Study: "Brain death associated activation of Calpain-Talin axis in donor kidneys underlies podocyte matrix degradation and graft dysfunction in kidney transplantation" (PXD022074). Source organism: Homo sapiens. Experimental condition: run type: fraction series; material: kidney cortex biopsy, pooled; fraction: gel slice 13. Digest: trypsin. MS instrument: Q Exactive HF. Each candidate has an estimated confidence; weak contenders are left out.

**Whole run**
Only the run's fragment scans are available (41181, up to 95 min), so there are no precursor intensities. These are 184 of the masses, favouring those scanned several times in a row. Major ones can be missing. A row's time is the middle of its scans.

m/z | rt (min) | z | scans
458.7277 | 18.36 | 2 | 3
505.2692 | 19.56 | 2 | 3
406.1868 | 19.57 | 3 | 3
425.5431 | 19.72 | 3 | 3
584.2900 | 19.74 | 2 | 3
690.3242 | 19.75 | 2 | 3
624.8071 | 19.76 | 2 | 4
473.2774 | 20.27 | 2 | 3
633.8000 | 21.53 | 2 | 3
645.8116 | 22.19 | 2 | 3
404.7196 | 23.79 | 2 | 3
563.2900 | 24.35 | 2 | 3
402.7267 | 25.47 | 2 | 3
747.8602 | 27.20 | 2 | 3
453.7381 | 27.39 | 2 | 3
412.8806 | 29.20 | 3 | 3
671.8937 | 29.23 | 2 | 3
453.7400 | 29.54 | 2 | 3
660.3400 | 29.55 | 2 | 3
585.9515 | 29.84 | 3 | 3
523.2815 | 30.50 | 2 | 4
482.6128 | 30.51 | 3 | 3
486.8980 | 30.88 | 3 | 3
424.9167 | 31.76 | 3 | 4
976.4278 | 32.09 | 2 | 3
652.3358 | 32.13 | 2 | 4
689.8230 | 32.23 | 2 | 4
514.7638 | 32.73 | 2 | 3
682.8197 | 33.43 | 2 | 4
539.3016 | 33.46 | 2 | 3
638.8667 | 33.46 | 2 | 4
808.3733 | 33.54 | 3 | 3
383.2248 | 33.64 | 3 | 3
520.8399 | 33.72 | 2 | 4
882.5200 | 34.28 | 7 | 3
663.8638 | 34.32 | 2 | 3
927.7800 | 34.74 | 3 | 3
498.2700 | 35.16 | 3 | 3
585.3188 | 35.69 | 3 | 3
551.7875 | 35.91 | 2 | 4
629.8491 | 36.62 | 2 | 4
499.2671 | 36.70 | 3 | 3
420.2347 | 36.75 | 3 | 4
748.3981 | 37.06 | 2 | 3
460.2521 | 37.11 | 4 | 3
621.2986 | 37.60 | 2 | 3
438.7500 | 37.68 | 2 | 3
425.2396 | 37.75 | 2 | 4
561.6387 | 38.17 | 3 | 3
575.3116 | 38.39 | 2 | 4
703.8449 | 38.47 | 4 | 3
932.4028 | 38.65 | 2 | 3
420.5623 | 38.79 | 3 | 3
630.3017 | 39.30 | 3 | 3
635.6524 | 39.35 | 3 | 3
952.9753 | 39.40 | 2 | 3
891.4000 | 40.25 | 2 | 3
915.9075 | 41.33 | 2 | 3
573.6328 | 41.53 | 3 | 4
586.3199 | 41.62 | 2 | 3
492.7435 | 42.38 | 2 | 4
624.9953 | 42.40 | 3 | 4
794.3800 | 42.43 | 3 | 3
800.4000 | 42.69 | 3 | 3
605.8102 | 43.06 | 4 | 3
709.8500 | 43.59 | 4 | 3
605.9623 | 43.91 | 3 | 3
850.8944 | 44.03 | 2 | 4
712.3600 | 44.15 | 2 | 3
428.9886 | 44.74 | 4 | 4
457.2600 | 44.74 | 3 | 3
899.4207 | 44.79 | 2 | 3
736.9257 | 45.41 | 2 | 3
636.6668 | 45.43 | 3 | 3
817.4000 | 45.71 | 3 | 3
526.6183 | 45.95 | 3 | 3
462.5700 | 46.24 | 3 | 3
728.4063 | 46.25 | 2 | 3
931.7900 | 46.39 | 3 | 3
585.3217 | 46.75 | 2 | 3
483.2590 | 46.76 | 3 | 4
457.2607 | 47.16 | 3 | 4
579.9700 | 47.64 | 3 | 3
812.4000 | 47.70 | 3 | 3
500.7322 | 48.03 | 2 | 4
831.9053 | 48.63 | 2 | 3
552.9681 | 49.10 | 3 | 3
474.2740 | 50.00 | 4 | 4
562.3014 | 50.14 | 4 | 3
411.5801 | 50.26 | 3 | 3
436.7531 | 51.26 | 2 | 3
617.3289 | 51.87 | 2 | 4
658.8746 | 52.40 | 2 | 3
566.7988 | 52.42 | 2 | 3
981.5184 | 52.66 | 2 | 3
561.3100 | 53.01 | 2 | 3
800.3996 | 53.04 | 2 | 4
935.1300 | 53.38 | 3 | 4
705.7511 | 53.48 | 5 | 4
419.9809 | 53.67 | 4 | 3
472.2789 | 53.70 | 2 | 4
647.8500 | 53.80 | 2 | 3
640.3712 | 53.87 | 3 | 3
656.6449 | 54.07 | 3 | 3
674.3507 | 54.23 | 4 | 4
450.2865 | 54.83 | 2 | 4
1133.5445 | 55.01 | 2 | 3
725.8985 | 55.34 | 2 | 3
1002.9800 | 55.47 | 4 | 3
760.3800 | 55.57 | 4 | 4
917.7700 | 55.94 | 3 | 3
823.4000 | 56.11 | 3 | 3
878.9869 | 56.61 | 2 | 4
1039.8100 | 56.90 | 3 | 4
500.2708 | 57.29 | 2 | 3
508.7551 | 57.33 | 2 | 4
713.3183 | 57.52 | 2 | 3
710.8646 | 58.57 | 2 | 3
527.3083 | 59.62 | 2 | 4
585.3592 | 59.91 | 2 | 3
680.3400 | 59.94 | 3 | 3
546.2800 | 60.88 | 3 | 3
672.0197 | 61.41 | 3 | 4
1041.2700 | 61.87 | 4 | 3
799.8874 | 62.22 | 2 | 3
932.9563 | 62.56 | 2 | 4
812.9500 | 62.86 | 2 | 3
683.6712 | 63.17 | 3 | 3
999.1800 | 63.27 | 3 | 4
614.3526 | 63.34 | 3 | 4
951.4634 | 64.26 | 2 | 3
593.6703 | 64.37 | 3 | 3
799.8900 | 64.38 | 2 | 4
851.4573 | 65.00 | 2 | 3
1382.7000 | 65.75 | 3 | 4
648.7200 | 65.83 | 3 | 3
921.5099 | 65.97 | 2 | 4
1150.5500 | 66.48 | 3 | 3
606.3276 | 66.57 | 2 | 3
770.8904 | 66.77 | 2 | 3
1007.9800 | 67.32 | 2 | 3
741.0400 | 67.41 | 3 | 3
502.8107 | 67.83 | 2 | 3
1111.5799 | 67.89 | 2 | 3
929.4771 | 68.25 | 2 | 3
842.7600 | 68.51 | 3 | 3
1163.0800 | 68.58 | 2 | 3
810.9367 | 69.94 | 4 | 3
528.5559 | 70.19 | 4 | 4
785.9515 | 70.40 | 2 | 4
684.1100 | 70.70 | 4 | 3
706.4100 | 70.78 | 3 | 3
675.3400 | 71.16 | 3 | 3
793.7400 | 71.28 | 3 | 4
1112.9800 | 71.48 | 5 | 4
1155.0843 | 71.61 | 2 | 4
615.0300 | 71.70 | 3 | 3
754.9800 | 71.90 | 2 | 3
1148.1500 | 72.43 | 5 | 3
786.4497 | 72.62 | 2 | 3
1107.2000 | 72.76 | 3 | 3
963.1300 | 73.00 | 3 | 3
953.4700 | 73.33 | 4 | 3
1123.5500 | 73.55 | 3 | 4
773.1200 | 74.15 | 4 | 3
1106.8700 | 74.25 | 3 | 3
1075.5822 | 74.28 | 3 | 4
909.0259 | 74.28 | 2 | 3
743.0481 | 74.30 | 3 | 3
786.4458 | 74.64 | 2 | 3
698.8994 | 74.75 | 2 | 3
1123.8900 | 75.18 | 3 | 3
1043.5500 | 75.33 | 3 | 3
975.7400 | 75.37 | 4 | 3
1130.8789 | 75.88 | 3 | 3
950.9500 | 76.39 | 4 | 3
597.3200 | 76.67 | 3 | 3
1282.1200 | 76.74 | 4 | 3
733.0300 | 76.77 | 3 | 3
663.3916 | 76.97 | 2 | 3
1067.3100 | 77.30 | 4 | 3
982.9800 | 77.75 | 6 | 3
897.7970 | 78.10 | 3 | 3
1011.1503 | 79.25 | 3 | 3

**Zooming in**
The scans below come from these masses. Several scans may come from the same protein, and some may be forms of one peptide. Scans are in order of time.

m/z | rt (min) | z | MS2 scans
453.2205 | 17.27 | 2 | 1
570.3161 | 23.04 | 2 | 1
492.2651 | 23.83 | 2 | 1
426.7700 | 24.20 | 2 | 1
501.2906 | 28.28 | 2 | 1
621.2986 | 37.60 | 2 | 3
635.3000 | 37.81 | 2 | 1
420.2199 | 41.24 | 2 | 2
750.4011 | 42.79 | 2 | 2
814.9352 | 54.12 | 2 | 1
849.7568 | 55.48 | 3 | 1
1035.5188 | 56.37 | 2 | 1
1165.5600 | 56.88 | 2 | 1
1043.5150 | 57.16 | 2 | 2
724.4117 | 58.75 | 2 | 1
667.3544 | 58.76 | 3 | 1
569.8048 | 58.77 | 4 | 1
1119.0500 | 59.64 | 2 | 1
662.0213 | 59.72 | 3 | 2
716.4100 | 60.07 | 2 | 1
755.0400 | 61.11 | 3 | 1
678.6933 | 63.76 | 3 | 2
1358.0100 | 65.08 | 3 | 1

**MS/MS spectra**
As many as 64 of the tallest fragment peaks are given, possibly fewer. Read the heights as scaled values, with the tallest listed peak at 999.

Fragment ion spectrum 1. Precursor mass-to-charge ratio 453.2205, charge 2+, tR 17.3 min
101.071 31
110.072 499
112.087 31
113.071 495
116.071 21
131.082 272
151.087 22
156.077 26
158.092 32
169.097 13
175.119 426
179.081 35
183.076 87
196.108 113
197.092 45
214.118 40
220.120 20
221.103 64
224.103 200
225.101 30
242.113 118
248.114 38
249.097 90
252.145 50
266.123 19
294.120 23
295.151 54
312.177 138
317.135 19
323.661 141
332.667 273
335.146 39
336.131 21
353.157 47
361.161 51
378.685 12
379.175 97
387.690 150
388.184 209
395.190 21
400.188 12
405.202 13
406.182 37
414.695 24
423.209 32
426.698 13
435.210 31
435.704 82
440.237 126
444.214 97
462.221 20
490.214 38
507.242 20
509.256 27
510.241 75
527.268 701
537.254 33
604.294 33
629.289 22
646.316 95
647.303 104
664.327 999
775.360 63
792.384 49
Ranking:
1. (ac)-AQHSQHR: high
Protein: Glutamate dehydrogenase 1, mitochondrial (GLUD1, P00367) (or a close relative)
Peak assignments:
| m/z | ion |
|---|---|
| 101.071 | imm(Q) |
| 110.072 | imm(H) |
| 112.087 | imm(R-17) |
| 158.092 | y1-17 |
| 175.119 | y1 |
| 214.118 | a2 |
| 224.103 | b2-18 |
| 242.113 | b2 |
| 266.123 | int(QH) |
| 295.151 | y2-17 |
| 312.177 | y2 |
| 323.661 | y5-18(2+) |
| 332.667 | y5(2+) |
| 335.146 | int(QHS-18) |
| 353.157 | int(QHS) |
| 361.161 | b3-18 |
| 379.175 | b3 |
| 387.690 | y6-18(2+) |
| 388.184 | y6-17(2+) |
| 423.209 | y3-17 |
| 440.237 | y3 |
| 444.214 | precursor-18(2+) |
| 490.214 | int(HSQH) |
| 509.256 | y4-18 |
| 510.241 | y4-17 |
| 527.268 | y4 |
| 646.316 | y5-18 |
| 647.303 | y5-17 |
| 664.327 | y5 |
| 775.360 | y6-17 |
| 792.384 | y6 |

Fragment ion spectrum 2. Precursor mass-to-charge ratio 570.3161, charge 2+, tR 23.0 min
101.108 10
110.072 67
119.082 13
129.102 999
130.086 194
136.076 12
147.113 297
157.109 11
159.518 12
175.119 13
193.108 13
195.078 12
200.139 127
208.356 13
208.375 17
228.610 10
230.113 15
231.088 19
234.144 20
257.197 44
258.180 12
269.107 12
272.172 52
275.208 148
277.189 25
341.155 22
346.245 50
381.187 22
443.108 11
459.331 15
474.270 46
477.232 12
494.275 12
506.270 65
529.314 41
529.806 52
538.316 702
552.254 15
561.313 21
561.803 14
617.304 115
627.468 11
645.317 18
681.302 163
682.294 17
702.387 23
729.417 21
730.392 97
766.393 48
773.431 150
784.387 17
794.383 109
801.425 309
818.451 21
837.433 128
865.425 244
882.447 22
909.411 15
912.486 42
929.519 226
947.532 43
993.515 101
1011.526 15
Ranking:
1. RFTM(ox)ELAKK: very high
Protein: Glutamate dehydrogenase 1, mitochondrial (GLUD1, P00367) (or a close relative)
Peak assignments:
| m/z | ion |
|---|---|
| 101.108 | imm(K) |
| 129.102 | y1-18 |
| 130.086 | y1-17 |
| 147.113 | y1 |
| 257.197 | y2-18 |
| 258.180 | y2-17 |
| 275.208 | y2 |
| 341.155 | b5(2+) |
| 346.245 | y3 |
| 459.331 | y4 |
| 538.316 | precursor-64(2+) |
| 552.254 | b4 |
| 561.313 | precursor-18(2+) |
| 561.803 | precursor-17(2+) |
| 617.304 | b5-64 |
| 681.302 | b5 |
| 730.392 | b6-64 |
| 766.393 | a6 |
| 794.383 | b6 |
| 801.425 | b7-64 |
| 818.451 | y7-18 |
| 837.433 | a7 |
| 865.425 | b7 |
| 929.519 | b8-64 |
| 993.515 | b8 |

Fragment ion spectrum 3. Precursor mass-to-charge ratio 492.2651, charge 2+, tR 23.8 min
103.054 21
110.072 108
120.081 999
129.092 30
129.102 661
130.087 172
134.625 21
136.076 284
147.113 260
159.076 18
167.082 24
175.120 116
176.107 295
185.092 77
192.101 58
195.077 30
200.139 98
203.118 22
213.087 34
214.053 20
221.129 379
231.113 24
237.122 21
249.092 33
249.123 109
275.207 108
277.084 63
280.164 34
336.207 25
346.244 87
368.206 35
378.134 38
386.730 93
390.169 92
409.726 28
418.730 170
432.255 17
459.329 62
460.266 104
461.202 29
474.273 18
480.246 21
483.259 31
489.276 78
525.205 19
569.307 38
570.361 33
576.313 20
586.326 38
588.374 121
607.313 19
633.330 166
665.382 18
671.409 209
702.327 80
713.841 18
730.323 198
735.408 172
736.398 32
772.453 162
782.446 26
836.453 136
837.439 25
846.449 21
Compared with scan 2, this peptide measures about 156.10 Da lighter. Shared peaks include that scan's y1, y2, y3 and y4. Moved by the same mass: that scan's b5 to 525.205 (b4 here).
Ranking:
1. FTM(ox)ELAKK: very high
Protein: Glutamate dehydrogenase 1, mitochondrial (GLUD1, P00367) (or a close relative)
Peak assignments:
| m/z | ion |
|---|---|
| 120.081 | imm(F) |
| 129.102 | y1-18 |
| 130.087 | y1-17 |
| 147.113 | y1 |
| 200.139 | int(AK) |
| 221.129 | a2 |
| 231.113 | b2-18 |
| 249.092 | int(TM(ox)) |
| 249.123 | b2 |
| 275.207 | y2 |
| 277.084 | int(M(ox)E) |
| 336.207 | y6-64(2+) |
| 346.244 | y3 |
| 368.206 | y6(2+) |
| 378.134 | int(TM(ox)E) |
| 386.730 | y7-64(2+) |
| 390.169 | int(M(ox)EL) |
| 409.726 | y7-18(2+) |
| 418.730 | y7(2+) |
| 459.329 | y4 |
| 460.266 | precursor-64(2+) |
| 461.202 | b4-64 |
| 483.259 | precursor-18(2+) |
| 525.205 | b4 |
| 570.361 | y5-18 |
| 588.374 | y5 |
| 671.409 | y6-64 |
| 735.408 | y6 |
| 772.453 | y7-64 |
| 836.453 | y7 |

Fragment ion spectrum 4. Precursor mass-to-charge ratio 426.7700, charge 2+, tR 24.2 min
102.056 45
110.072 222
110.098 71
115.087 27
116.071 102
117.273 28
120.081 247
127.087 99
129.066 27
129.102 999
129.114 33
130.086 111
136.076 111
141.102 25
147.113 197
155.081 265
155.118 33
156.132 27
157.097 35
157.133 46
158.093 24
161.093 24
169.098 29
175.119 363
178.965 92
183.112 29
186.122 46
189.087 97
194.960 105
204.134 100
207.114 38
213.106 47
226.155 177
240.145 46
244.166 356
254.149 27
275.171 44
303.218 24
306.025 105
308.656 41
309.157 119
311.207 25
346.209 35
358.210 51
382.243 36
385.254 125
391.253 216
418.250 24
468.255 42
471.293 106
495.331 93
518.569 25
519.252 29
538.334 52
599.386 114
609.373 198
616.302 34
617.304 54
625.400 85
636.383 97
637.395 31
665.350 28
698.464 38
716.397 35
Ranking:
1. (+26)-AGVKINPK: moderate
Protein: Glutamate dehydrogenase 1, mitochondrial (GLUD1, P00367) (or a close relative), if the peptide is right
Peak assignments:
| m/z | ion |
|---|---|
| 127.087 | a2 |
| 129.102 | y1-18 |
| 130.086 | y1-17 |
| 147.113 | y1 |
| 155.081 | b2 |
| 183.112 | b4-17(2+) |
| 226.155 | a3 |
| 244.166 | y2 |
| 254.149 | b3 |
| 358.210 | y3 |
| 382.243 | b4 |
| 418.250 | precursor-17(2+) |
| 471.293 | y4 |
| 495.331 | b5 |
| 599.386 | y5 |
| 609.373 | b6 |
| 698.464 | y6 |

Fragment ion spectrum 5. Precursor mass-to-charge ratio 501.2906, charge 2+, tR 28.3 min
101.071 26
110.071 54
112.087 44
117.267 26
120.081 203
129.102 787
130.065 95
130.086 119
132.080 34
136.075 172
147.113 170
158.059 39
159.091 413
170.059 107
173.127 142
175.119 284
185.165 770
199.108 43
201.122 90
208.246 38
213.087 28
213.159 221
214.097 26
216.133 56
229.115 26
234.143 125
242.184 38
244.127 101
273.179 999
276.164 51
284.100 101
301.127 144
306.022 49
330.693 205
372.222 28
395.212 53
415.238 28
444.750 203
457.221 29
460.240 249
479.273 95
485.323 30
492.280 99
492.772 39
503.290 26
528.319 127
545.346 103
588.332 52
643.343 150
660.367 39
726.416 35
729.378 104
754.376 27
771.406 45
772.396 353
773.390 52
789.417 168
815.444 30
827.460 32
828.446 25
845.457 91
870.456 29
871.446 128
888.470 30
Ranking:
1. LVEDLRTR: very high
Protein: Glutamate dehydrogenase 1, mitochondrial (GLUD1, P00367)
Peak assignments:
| m/z | ion |
|---|---|
| 112.087 | imm(R-17) |
| 175.119 | y1 |
| 185.165 | a2 |
| 213.159 | b2 |
| 273.179 | y4(2+) |
| 276.164 | y2 |
| 330.693 | y5(2+) |
| 395.212 | y6(2+) |
| 415.238 | y3-17 |
| 444.750 | y7(2+) |
| 457.221 | b4 |
| 492.280 | precursor-18(2+) |
| 492.772 | precursor-17(2+) |
| 528.319 | y4-17 |
| 545.346 | y4 |
| 643.343 | y5-17 |
| 660.367 | y5 |
| 726.416 | b6 |
| 771.406 | y6-18 |
| 772.396 | y6-17 |
| 789.417 | y6 |
| 827.460 | b7 |
| 871.446 | y7-17 |

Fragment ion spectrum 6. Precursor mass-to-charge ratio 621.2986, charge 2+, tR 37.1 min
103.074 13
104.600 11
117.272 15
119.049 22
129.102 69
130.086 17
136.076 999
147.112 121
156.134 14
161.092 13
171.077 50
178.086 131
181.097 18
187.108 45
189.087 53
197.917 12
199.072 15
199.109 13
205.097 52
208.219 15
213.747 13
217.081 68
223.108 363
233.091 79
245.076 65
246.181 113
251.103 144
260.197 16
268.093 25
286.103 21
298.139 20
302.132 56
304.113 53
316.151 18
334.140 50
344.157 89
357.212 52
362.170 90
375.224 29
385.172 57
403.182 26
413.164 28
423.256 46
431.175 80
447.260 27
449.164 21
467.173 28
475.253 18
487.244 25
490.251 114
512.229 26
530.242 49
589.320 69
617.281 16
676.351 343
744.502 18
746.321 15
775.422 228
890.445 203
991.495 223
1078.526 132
Ranking:
1. YSTDVSVDEVK: very high
Protein: Glutamate dehydrogenase 1, mitochondrial (GLUD1, P00367) (or a close relative)
Peak assignments:
| m/z | ion |
|---|---|
| 129.102 | y1-18 |
| 130.086 | y1-17 |
| 136.076 | imm(Y) |
| 147.112 | y1 |
| 161.092 | int(ST-28) |
| 171.077 | int(ST-18) |
| 187.108 | int(VS) |
| 189.087 | int(ST) |
| 199.072 | int(TD-18) |
| 217.081 | int(TD) |
| 223.108 | a2 |
| 233.091 | b2-18 |
| 245.076 | int(DE) |
| 246.181 | y2 |
| 251.103 | b2 |
| 286.103 | int(STD-18) |
| 298.139 | int(TDV-18) |
| 302.132 | int(DVS) |
| 304.113 | int(STD) |
| 316.151 | int(TDV) |
| 334.140 | b3-18 |
| 357.212 | y3-18 |
| 375.224 | y3 |
| 403.182 | int(STDV) |
| 431.175 | int(SVDE) |
| 449.164 | b4-18 |
| 467.173 | b4 |
| 487.244 | y9-18(2+) |
| 490.251 | y4 |
| 589.320 | y5 |
| 676.351 | y6 |
| 775.422 | y7 |
| 890.445 | y8 |
| 991.495 | y9 |
| 1078.526 | y10 |

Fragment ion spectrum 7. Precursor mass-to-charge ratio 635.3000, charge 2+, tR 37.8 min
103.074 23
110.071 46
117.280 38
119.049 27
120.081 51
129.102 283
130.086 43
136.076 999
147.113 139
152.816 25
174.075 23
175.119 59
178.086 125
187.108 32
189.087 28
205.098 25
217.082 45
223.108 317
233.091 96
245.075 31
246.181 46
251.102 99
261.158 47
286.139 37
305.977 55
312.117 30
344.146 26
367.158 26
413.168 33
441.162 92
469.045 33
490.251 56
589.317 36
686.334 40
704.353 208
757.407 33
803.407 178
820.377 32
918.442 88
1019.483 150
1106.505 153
Relative to scan 6, the neutral mass is about 28.00 Da heavier. Recurring here: that scan's b2, y1, y2, y4 and y5. Moved by the same mass: scan 6's y6 to 704.353, y7 to 803.407, y8 to 918.442, y9 to 1019.483, y10 to 1106.505.
Ranking:
1. YSTDVS(fo)VDEVK: high
Protein: Glutamate dehydrogenase 1, mitochondrial (GLUD1, P00367) (or a close relative)
Peak assignments:
| m/z | ion |
|---|---|
| 129.102 | y1-18 |
| 130.086 | y1-17 |
| 136.076 | imm(Y) |
| 147.113 | y1 |
| 189.087 | int(ST) |
| 217.082 | int(TD) |
| 223.108 | a2 |
| 233.091 | b2-18 |
| 245.075 | int(DE) |
| 246.181 | y2 |
| 251.102 | b2 |
| 344.146 | int(VDE) |
| 490.251 | y4 |
| 589.317 | y5 |
| 686.334 | y6-18 |
| 704.353 | y6 |
| 803.407 | y7 |
| 918.442 | y8 |
| 1019.483 | y9 |
| 1106.505 | y10 |

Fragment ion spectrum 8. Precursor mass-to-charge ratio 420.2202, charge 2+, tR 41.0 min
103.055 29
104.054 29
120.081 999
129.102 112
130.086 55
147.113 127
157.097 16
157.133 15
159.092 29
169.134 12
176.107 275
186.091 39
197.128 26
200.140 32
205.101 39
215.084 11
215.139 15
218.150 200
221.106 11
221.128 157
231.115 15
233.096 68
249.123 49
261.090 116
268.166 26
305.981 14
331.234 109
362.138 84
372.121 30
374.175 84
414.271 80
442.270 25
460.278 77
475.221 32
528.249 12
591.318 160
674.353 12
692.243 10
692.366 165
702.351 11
Relative to scan 3, the neutral mass is about 144.09 Da lighter. The peaks in common include scan 3's b2 and y1. Shifted by that mass: that scan's y6 to 591.318 (y5 here), y7 to 692.366 (y6 here).
Ranking:
1. FTMELAK: very high
Protein: Glutamate dehydrogenase 1, mitochondrial (GLUD1, P00367) (or a close relative)
Peak assignments:
| m/z | ion |
|---|---|
| 104.054 | imm(M) |
| 120.081 | imm(F) |
| 129.102 | y1-18 |
| 130.086 | y1-17 |
| 147.113 | y1 |
| 200.140 | y2-18 |
| 205.101 | int(TM-28) |
| 215.084 | int(TM-18) |
| 218.150 | y2 |
| 221.128 | a2 |
| 231.115 | b2-18 |
| 233.096 | int(TM) |
| 249.123 | b2 |
| 261.090 | int(ME) |
| 331.234 | y3 |
| 362.138 | int(TME) |
| 374.175 | int(MEL) |
| 442.270 | y4-18 |
| 460.278 | y4 |
| 475.221 | int(TMEL) |
| 591.318 | y5 |
| 674.353 | y6-18 |
| 692.366 | y6 |

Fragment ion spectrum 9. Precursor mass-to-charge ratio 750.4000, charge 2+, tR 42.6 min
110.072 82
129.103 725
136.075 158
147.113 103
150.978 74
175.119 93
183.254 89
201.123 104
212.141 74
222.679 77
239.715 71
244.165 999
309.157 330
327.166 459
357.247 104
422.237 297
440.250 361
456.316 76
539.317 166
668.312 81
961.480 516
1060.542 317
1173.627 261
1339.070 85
Ranking:
1. (+26)-DGKLVSESSDVLPK: high
Protein: Keratin, type II cytoskeletal 8 (KRT8, P05787) (or a close relative)
Peak assignments:
| m/z | ion |
|---|---|
| 129.103 | y1-18 |
| 147.113 | y1 |
| 244.165 | y2 |
| 309.157 | b3-18 |
| 327.166 | b3 |
| 357.247 | y3 |
| 422.237 | b4-18 |
| 440.250 | b4 |
| 456.316 | y4 |
| 539.317 | b5 |
| 961.480 | y9 |
| 1060.542 | y10 |
| 1173.627 | y11 |

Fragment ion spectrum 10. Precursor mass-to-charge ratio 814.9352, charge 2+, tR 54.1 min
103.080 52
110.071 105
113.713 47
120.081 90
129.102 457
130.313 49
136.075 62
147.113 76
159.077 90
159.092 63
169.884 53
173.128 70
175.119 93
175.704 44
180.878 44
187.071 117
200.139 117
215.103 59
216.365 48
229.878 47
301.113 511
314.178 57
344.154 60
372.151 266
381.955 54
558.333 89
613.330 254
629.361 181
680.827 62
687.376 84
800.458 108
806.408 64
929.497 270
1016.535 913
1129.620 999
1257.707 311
Ranking:
1. DANAKLSELEAALQR: very high
Protein: Keratin, type II cytoskeletal 8 (KRT8, P05787) (or a close relative)
Peak assignments:
| m/z | ion |
|---|---|
| 159.077 | a2 |
| 175.119 | y1 |
| 187.071 | b2 |
| 200.139 | int(AK) |
| 301.113 | b3 |
| 344.154 | a4 |
| 372.151 | b4 |
| 558.333 | y5 |
| 613.330 | b6 |
| 629.361 | y11(2+) |
| 687.376 | y6 |
| 800.458 | y7 |
| 929.497 | y8 |
| 1016.535 | y9 |
| 1129.620 | y10 |
| 1257.707 | y11 |

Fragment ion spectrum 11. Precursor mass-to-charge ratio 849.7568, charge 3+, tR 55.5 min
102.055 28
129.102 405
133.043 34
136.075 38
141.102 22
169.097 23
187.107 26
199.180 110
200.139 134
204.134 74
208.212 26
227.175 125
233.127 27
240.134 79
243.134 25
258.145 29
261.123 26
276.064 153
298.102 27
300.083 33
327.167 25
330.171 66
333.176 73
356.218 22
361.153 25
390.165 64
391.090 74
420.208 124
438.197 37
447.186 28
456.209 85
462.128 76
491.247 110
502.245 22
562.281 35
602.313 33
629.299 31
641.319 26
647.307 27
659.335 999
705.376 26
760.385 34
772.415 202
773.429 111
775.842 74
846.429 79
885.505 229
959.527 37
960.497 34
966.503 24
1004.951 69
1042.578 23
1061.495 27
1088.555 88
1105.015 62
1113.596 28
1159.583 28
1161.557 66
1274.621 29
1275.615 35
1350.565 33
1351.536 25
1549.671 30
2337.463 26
Ranking:
1. AKPYEGSILEADC(cam)DILIPAASEK(cam): low
2. AKPYEGSILEADC(cam)DILIPAASE(cam)K: very low
Protein: Glutamate dehydrogenase 1, mitochondrial (GLUD1, P00367), if the peptide is right
Peak assignments under the best match:
| m/z | ion |
|---|---|
| 102.055 | imm(E) |
| 133.043 | imm(C(cam)) |
| 136.075 | imm(Y) |
| 141.102 | int(PA-28) |
| 169.097 | int(PA) |
| 187.107 | y1-17 |
| 199.180 | int(IL-28) |
| 200.139 | b2 |
| 204.134 | y1 |
| 227.175 | int(IL) |
| 233.127 | int(PY-28) |
| 240.134 | int(PAA) |
| 243.134 | int(LE) |
| 258.145 | int(GSI) |
| 261.123 | int(PY) |
| 276.064 | int(DC(cam)) |
| 327.167 | int(PAAS) |
| 330.171 | y6(2+) |
| 333.176 | y2 |
| 356.218 | int(ILE) |
| 390.165 | int(PYE) |
| 391.090 | int(DC(cam)D) |
| 420.208 | y3 |
| 447.186 | int(PYEG) |
| 456.209 | int(PAASE) |
| 462.128 | int(ADC(cam)D) |
| 491.247 | y4 |
| 562.281 | y5 |
| 629.299 | b6-17 |
| 641.319 | y6-18 |
| 659.335 | y6 |
| 772.415 | y7 |
| 846.429 | b8 |
| 885.505 | y8 |
| 959.527 | b9 |
| 1088.555 | b10 |
| 1113.596 | y10 |
| 1159.583 | b11 |
| 1274.621 | b12 |
| 1275.615 | b12 isotope |
| 1549.671 | b14 |

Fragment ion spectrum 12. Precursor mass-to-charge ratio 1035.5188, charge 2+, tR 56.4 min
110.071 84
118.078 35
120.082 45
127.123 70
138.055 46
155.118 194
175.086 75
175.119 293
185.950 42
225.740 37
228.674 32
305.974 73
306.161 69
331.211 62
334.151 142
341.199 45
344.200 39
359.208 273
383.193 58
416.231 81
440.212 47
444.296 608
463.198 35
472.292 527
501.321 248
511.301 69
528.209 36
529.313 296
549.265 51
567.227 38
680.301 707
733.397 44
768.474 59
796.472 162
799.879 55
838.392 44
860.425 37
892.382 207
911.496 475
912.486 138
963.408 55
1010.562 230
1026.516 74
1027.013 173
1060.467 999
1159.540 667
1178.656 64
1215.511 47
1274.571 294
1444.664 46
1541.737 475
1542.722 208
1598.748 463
Ranking:
1. (+26)-KGFIGPGIDVPAPDMSTGER: high
Protein: Glutamate dehydrogenase 1, mitochondrial (GLUD1, P00367)
Peak assignments:
| m/z | ion |
|---|---|
| 120.082 | imm(F) |
| 127.123 | a1 |
| 155.118 | b1 |
| 175.119 | y1 |
| 331.211 | a3 |
| 341.199 | b3-18 |
| 359.208 | b3 |
| 383.193 | int(PGID) |
| 444.296 | a4 |
| 472.292 | b4 |
| 501.321 | a5 |
| 511.301 | b5-18 |
| 529.313 | b5 |
| 549.265 | y5 |
| 680.301 | y6 |
| 768.474 | a8 |
| 796.472 | b8 |
| 799.879 | y16(2+) |
| 892.382 | y8 |
| 911.496 | b9 |
| 963.408 | y9 |
| 1010.562 | b10 |
| 1026.516 | precursor-18(2+) |
| 1027.013 | precursor-17(2+) |
| 1060.467 | y10 |
| 1159.540 | y11 |
| 1178.656 | b12 |
| 1274.571 | y12 |
| 1444.664 | y14 |
| 1541.737 | y15 |
| 1598.748 | y16 |

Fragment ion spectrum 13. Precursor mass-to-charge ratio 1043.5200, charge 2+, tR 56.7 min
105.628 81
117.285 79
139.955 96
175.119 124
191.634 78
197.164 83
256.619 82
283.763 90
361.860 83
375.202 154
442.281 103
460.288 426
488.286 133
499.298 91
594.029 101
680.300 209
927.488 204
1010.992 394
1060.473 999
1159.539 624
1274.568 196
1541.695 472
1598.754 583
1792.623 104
Ranking:
1. (ac)-KGFIGPGIDVPAPDMSTGER: very low
Protein: Glutamate dehydrogenase 1, mitochondrial (GLUD1, P00367), if the peptide is right
Peak assignments:
| m/z | ion |
|---|---|
| 175.119 | y1 |
| 375.202 | b3 |
| 460.288 | a4 |
| 488.286 | b4 |
| 680.300 | y6 |
| 927.488 | b9 |
| 1060.473 | y10 |
| 1159.539 | y11 |
| 1274.568 | y12 |
| 1598.754 | y16 |

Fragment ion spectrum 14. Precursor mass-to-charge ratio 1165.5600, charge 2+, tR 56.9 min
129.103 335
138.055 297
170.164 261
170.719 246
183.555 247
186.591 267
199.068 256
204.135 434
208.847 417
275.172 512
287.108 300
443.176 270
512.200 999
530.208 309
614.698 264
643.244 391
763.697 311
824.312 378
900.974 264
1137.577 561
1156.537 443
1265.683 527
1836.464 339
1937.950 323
Ranking:
1. (ac)-AEAESMYQIKYEELQSLAGK: low
Protein: Keratin, type II cytoskeletal 8 (KRT8, P05787) (or a close relative), if the peptide is right
Peak assignments:
| m/z | ion |
|---|---|
| 129.103 | y1-18 |
| 204.135 | y2 |
| 275.172 | y3 |
| 443.176 | b4 |
| 512.200 | b5-18 |
| 530.208 | b5 |
| 643.244 | b6-18 |
| 824.312 | b7 |
| 900.974 | y15(2+) |
| 1137.577 | y10 |
| 1265.683 | y11 |

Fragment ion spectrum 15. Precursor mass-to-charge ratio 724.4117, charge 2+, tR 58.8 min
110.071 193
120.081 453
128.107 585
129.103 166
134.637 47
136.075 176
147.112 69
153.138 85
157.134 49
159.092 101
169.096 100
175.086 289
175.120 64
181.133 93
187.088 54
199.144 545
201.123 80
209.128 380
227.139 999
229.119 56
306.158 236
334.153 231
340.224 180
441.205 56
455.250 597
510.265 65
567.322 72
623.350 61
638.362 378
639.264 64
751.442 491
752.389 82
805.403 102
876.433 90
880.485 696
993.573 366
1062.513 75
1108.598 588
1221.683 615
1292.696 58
Ranking:
1. (ac)-LALDIEIATYRK: moderate
Protein: Keratin, type II cytoskeletal 8 (KRT8, P05787) (or a close relative), if the peptide is right
Peak assignments:
| m/z | ion |
|---|---|
| 128.107 | a1 |
| 129.103 | y1-18 |
| 136.075 | imm(Y) |
| 147.112 | y1 |
| 199.144 | a2 |
| 201.123 | int(LD-28) |
| 209.128 | b2-18 |
| 227.139 | b2 |
| 229.119 | int(LD) |
| 340.224 | b3 |
| 455.250 | b4 |
| 567.322 | y4 |
| 638.362 | y5 |
| 751.442 | y6 |
| 880.485 | y7 |
| 993.573 | y8 |
| 1108.598 | y9 |
| 1221.683 | y10 |

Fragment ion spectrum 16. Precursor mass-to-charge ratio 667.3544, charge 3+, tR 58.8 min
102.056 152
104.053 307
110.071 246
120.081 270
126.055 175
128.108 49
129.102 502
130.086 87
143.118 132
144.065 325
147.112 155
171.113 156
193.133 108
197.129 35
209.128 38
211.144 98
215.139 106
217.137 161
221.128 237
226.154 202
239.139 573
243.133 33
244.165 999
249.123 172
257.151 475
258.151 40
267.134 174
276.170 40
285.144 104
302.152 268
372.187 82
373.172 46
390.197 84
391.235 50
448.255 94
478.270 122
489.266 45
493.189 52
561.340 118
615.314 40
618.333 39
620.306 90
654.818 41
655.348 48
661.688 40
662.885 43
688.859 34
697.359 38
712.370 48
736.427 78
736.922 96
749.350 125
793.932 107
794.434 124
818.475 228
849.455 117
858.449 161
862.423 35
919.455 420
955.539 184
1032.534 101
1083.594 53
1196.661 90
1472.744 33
Ranking:
1. (ac)-ELEDFKLQHGSILGFPK: moderate
Protein: Glutamate dehydrogenase 1, mitochondrial (GLUD1, P00367) (or a close relative), if the peptide is right
Peak assignments:
| m/z | ion |
|---|---|
| 102.056 | imm(E) |
| 110.071 | imm(H) |
| 120.081 | imm(F) |
| 129.102 | y1-18 |
| 130.086 | y1-17 |
| 143.118 | int(LG-28) |
| 144.065 | a1 |
| 147.112 | y1 |
| 171.113 | int(LG) |
| 215.139 | int(LE-28) |
| 226.154 | y2-18 |
| 243.133 | int(LE) |
| 244.165 | y2 |
| 257.151 | a2 |
| 267.134 | b2-18 |
| 276.170 | int(FK) |
| 285.144 | b2 |
| 302.152 | int(GFP) |
| 391.235 | y3 |
| 448.255 | y4 |
| 478.270 | y9(2+) |
| 561.340 | y5 |
| 620.306 | b10(2+) |
| 654.818 | b11-18(2+) |
| 661.688 | precursor-17(3+) |
| 662.885 | y12(2+) |
| 736.427 | y13(2+) |
| 793.932 | y14(2+) |
| 794.434 | y14(2+) isotope |
| 818.475 | y8 |
| 849.455 | y15-18(2+) |
| 858.449 | y15(2+) |
| 955.539 | y9 |
| 1083.594 | y10 |
| 1196.661 | y11 |

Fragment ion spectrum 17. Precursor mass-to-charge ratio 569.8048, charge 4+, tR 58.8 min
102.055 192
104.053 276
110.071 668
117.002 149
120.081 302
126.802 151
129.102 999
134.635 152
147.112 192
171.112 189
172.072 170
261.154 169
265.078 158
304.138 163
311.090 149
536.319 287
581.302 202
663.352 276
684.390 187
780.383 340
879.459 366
Ranking:
1. LKLEAELGNMQGLVEDFKNK: high
Protein: Keratin, type II cytoskeletal 8 (KRT8, P05787) (or a close relative)
Peak assignments:
| m/z | ion |
|---|---|
| 102.055 | imm(E) |
| 104.053 | imm(M) |
| 120.081 | imm(F) |
| 129.102 | y1-18 |
| 147.112 | y1 |
| 261.154 | y2 |
| 536.319 | y4 |
| 684.390 | b6 |
| 780.383 | y6 |
| 879.459 | y7 |

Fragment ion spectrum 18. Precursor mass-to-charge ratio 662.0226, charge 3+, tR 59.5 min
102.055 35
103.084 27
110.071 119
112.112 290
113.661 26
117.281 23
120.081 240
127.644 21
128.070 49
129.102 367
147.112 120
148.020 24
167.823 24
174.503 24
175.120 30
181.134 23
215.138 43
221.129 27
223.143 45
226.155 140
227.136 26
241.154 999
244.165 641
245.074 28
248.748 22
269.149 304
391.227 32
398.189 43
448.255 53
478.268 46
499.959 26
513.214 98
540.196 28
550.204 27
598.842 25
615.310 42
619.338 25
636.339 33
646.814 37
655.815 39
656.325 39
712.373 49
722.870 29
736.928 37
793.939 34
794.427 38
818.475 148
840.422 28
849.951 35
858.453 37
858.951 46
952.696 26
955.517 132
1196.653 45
Ranking:
1. (+26)-ELEDFKLQHGSILGFPK: high
Protein: Glutamate dehydrogenase 1, mitochondrial (GLUD1, P00367) (or a close relative)
Peak assignments:
| m/z | ion |
|---|---|
| 102.055 | imm(E) |
| 110.071 | imm(H) |
| 120.081 | imm(F) |
| 128.070 | a1 |
| 129.102 | y1-18 |
| 147.112 | y1 |
| 226.155 | y2-18 |
| 227.136 | y2-17 |
| 241.154 | a2 |
| 244.165 | y2 |
| 245.074 | int(ED) |
| 269.149 | b2 |
| 391.227 | y3 |
| 398.189 | b3 |
| 448.255 | y4 |
| 478.268 | y9(2+) |
| 513.214 | b4 |
| 598.842 | y11(2+) |
| 646.814 | b11-18(2+) |
| 655.815 | b11(2+) |
| 712.373 | b12(2+) |
| 793.939 | y14(2+) |
| 818.475 | y8 |
| 849.951 | y15-17(2+) |
| 858.453 | y15(2+) |
| 858.951 | y15(2+) isotope |
| 955.517 | y9 |

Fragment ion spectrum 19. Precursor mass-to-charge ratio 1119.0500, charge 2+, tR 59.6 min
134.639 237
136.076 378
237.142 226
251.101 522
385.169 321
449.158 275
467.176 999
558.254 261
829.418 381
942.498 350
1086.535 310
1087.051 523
Ranking:
1. YSTDVSVDEVKALASLM(ox)TYK via the M+1 peak: high
Protein: Glutamate dehydrogenase 1, mitochondrial (GLUD1, P00367) (or a close relative)
Peak assignments:
| m/z | ion |
|---|---|
| 136.076 | imm(Y) |
| 251.101 | b2 |
| 449.158 | b4-18 |
| 467.176 | b4 |
| 558.254 | y4 |
| 829.418 | y7 |
| 942.498 | y8 |

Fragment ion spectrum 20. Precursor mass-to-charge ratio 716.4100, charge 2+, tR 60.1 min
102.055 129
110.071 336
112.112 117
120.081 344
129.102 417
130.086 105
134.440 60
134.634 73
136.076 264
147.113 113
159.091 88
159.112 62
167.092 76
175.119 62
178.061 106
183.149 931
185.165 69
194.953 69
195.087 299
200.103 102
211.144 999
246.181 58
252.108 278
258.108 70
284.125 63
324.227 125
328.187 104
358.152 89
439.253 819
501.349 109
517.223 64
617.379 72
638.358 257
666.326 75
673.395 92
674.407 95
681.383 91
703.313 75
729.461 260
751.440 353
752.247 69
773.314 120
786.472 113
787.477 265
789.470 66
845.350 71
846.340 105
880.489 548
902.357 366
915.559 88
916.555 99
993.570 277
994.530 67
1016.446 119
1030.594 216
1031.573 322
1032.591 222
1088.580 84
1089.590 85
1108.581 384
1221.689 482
Ranking:
1. (+26)-LALDIEIATYRK: high
Protein: Keratin, type II cytoskeletal 8 (KRT8, P05787) (or a close relative)
Peak assignments:
| m/z | ion |
|---|---|
| 102.055 | imm(E) |
| 112.112 | a1 |
| 129.102 | y1-18 |
| 130.086 | y1-17 |
| 136.076 | imm(Y) |
| 147.113 | y1 |
| 183.149 | a2 |
| 211.144 | b2 |
| 324.227 | b3 |
| 439.253 | b4 |
| 638.358 | y5 |
| 681.383 | b6 |
| 751.440 | y6 |
| 880.489 | y7 |
| 993.570 | y8 |
| 1108.581 | y9 |
| 1221.689 | y10 |

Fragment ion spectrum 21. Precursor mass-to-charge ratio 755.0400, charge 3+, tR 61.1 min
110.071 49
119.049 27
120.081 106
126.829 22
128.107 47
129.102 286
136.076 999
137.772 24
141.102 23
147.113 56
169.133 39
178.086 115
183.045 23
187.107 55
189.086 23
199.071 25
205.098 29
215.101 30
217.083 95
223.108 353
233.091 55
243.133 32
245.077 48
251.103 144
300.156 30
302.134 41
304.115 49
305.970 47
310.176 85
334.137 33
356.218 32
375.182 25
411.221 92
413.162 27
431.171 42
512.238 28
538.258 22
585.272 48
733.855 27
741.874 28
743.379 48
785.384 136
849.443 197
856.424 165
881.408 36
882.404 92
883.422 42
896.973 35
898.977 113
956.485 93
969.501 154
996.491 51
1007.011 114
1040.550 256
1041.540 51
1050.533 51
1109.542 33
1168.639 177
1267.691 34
Ranking: unknown

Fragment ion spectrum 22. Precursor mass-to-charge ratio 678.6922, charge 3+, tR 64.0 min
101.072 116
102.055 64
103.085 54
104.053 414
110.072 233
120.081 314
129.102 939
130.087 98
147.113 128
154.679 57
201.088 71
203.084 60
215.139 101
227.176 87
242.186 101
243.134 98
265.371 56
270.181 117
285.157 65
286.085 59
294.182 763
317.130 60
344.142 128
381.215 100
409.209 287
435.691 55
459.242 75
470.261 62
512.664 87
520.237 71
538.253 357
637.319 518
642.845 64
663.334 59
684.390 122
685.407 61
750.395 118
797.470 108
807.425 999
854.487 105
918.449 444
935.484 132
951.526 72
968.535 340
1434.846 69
Against scan 17, the neutral mass is about 242.14 Da lighter. The peaks in common include scan 17's b6 and y1. Shifted by that mass: scan 17's y4 to 294.182 (y2 here), y6 to 538.253 (y4 here), y7 to 637.319 (y5 here).
Ranking:
1. LKLEAELGNMQGLVEDFK: very high
Protein: Keratin, type II cytoskeletal 8 (KRT8, P05787) (or a close relative)
Peak assignments:
| m/z | ion |
|---|---|
| 101.072 | imm(Q) |
| 102.055 | imm(E) |
| 104.053 | imm(M) |
| 120.081 | imm(F) |
| 129.102 | y1-18 |
| 130.087 | y1-17 |
| 147.113 | y1 |
| 201.088 | int(EA) |
| 215.139 | int(LE-28) |
| 242.186 | b2 |
| 243.134 | int(LE) |
| 270.181 | int(GLV) |
| 285.157 | int(LGN) |
| 294.182 | y2 |
| 317.130 | int(MQG) |
| 344.142 | int(VED) |
| 409.209 | y3 |
| 459.242 | y8-18(2+) |
| 520.237 | y4-18 |
| 538.253 | y4 |
| 637.319 | y5 |
| 642.845 | b12(2+) |
| 684.390 | b6 |
| 750.395 | y6 |
| 797.470 | b7 |
| 807.425 | y7 |
| 854.487 | b8 |
| 918.449 | y8-17 |
| 935.484 | y8 |
| 951.526 | b9-17 |
| 968.535 | b9 |

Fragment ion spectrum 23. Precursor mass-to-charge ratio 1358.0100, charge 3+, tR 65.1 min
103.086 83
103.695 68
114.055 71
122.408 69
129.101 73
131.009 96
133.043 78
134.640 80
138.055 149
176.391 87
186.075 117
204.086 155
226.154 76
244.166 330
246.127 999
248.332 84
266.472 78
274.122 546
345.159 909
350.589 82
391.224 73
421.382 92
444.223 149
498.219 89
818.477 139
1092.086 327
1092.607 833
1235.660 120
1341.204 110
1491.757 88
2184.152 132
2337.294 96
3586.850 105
Ranking:
1. C(cam)IAVGESDGSIWNPDGIDPKELEDFKLQHGSILGFPK via the M+3 peak: low
Protein: Glutamate dehydrogenase 1, mitochondrial (GLUD1, P00367) (or a close relative), if the peptide is right
Peak assignments:
| m/z | ion |
|---|---|
| 129.101 | y1-18 |
| 133.043 | a1 |
| 226.154 | y2-18 |
| 244.166 | y2 |
| 246.127 | a2 |
| 274.122 | b2 |
| 345.159 | b3 |
| 444.223 | b4 |
| 498.219 | int(PDGID) |
| 818.477 | y8 |
| 1092.086 | y19(2+) |

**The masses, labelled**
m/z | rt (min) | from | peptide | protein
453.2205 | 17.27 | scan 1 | (ac)-AQHSQHR | GLUD1 (or a close relative)
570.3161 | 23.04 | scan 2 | RFTM(ox)ELAKK | GLUD1 (or a close relative)
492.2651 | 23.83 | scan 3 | FTM(ox)ELAKK | GLUD1 (or a close relative)
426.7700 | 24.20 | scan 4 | (+26)-AGVKINPK (uncertain) | GLUD1 (or a close relative), if the peptide is right
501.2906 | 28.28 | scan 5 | LVEDLRTR | GLUD1
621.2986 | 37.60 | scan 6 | YSTDVSVDEVK | GLUD1 (or a close relative)
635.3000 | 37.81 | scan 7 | YSTDVS(fo)VDEVK | GLUD1 (or a close relative)
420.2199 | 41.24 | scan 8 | FTMELAK | GLUD1 (or a close relative)
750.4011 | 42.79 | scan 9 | (+26)-DGKLVSESSDVLPK | KRT8 (or a close relative)
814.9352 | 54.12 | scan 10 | DANAKLSELEAALQR | KRT8 (or a close relative)
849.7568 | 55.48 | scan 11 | AKPYEGSILEADC(cam)DILIPAASEK(cam) (only a guess) | GLUD1, if the peptide is right
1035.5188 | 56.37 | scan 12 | (+26)-KGFIGPGIDVPAPDMSTGER | GLUD1
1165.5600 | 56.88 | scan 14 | (ac)-AEAESMYQIKYEELQSLAGK (only a guess) | KRT8 (or a close relative), if the peptide is right
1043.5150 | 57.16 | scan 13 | (ac)-KGFIGPGIDVPAPDMSTGER (only a guess) | GLUD1, if the peptide is right
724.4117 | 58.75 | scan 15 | (ac)-LALDIEIATYRK (uncertain) | KRT8 (or a close relative), if the peptide is right
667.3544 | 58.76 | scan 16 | (ac)-ELEDFKLQHGSILGFPK (uncertain) | GLUD1 (or a close relative), if the peptide is right
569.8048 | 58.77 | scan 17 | LKLEAELGNMQGLVEDFKNK | KRT8 (or a close relative)
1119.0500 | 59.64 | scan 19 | YSTDVSVDEVKALASLM(ox)TYK via the M+1 peak | GLUD1 (or a close relative)
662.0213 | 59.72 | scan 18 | (+26)-ELEDFKLQHGSILGFPK | GLUD1 (or a close relative)
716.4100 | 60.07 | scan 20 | (+26)-LALDIEIATYRK | KRT8 (or a close relative)
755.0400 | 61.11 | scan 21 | no label | -
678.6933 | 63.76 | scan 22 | LKLEAELGNMQGLVEDFK | KRT8 (or a close relative)
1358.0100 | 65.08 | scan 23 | C(cam)IAVGESDGSIWNPDGIDPKELEDFKLQHGSILGFPK via the M+3 peak (uncertain) | GLUD1 (or a close relative), if the peptide is right

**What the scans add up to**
- Scans 1, 2, 3, 5, 6, 7, 8, 12, 18 and 19: 9 peptides of Glutamate dehydrogenase 1, mitochondrial (GLUD1, P00367). These scans cover residues 85-92, 137-143, 152-171, 204-231 and 347-363 of its 558 residues. 7 of the peptides could also come from a close relative. Scans 4, 11, 13, 16 and 23 may belong here too.
- Scans 9, 10, 17, 20 and 22: 5 peptides of Keratin, type II cytoskeletal 8 (KRT8, P05787). These scans cover residues 159-178, 348-362, 382-393 and 470-483 of its 483 residues. 1 of the peptides could also come from a close relative. Scans 14 and 15 may belong here too.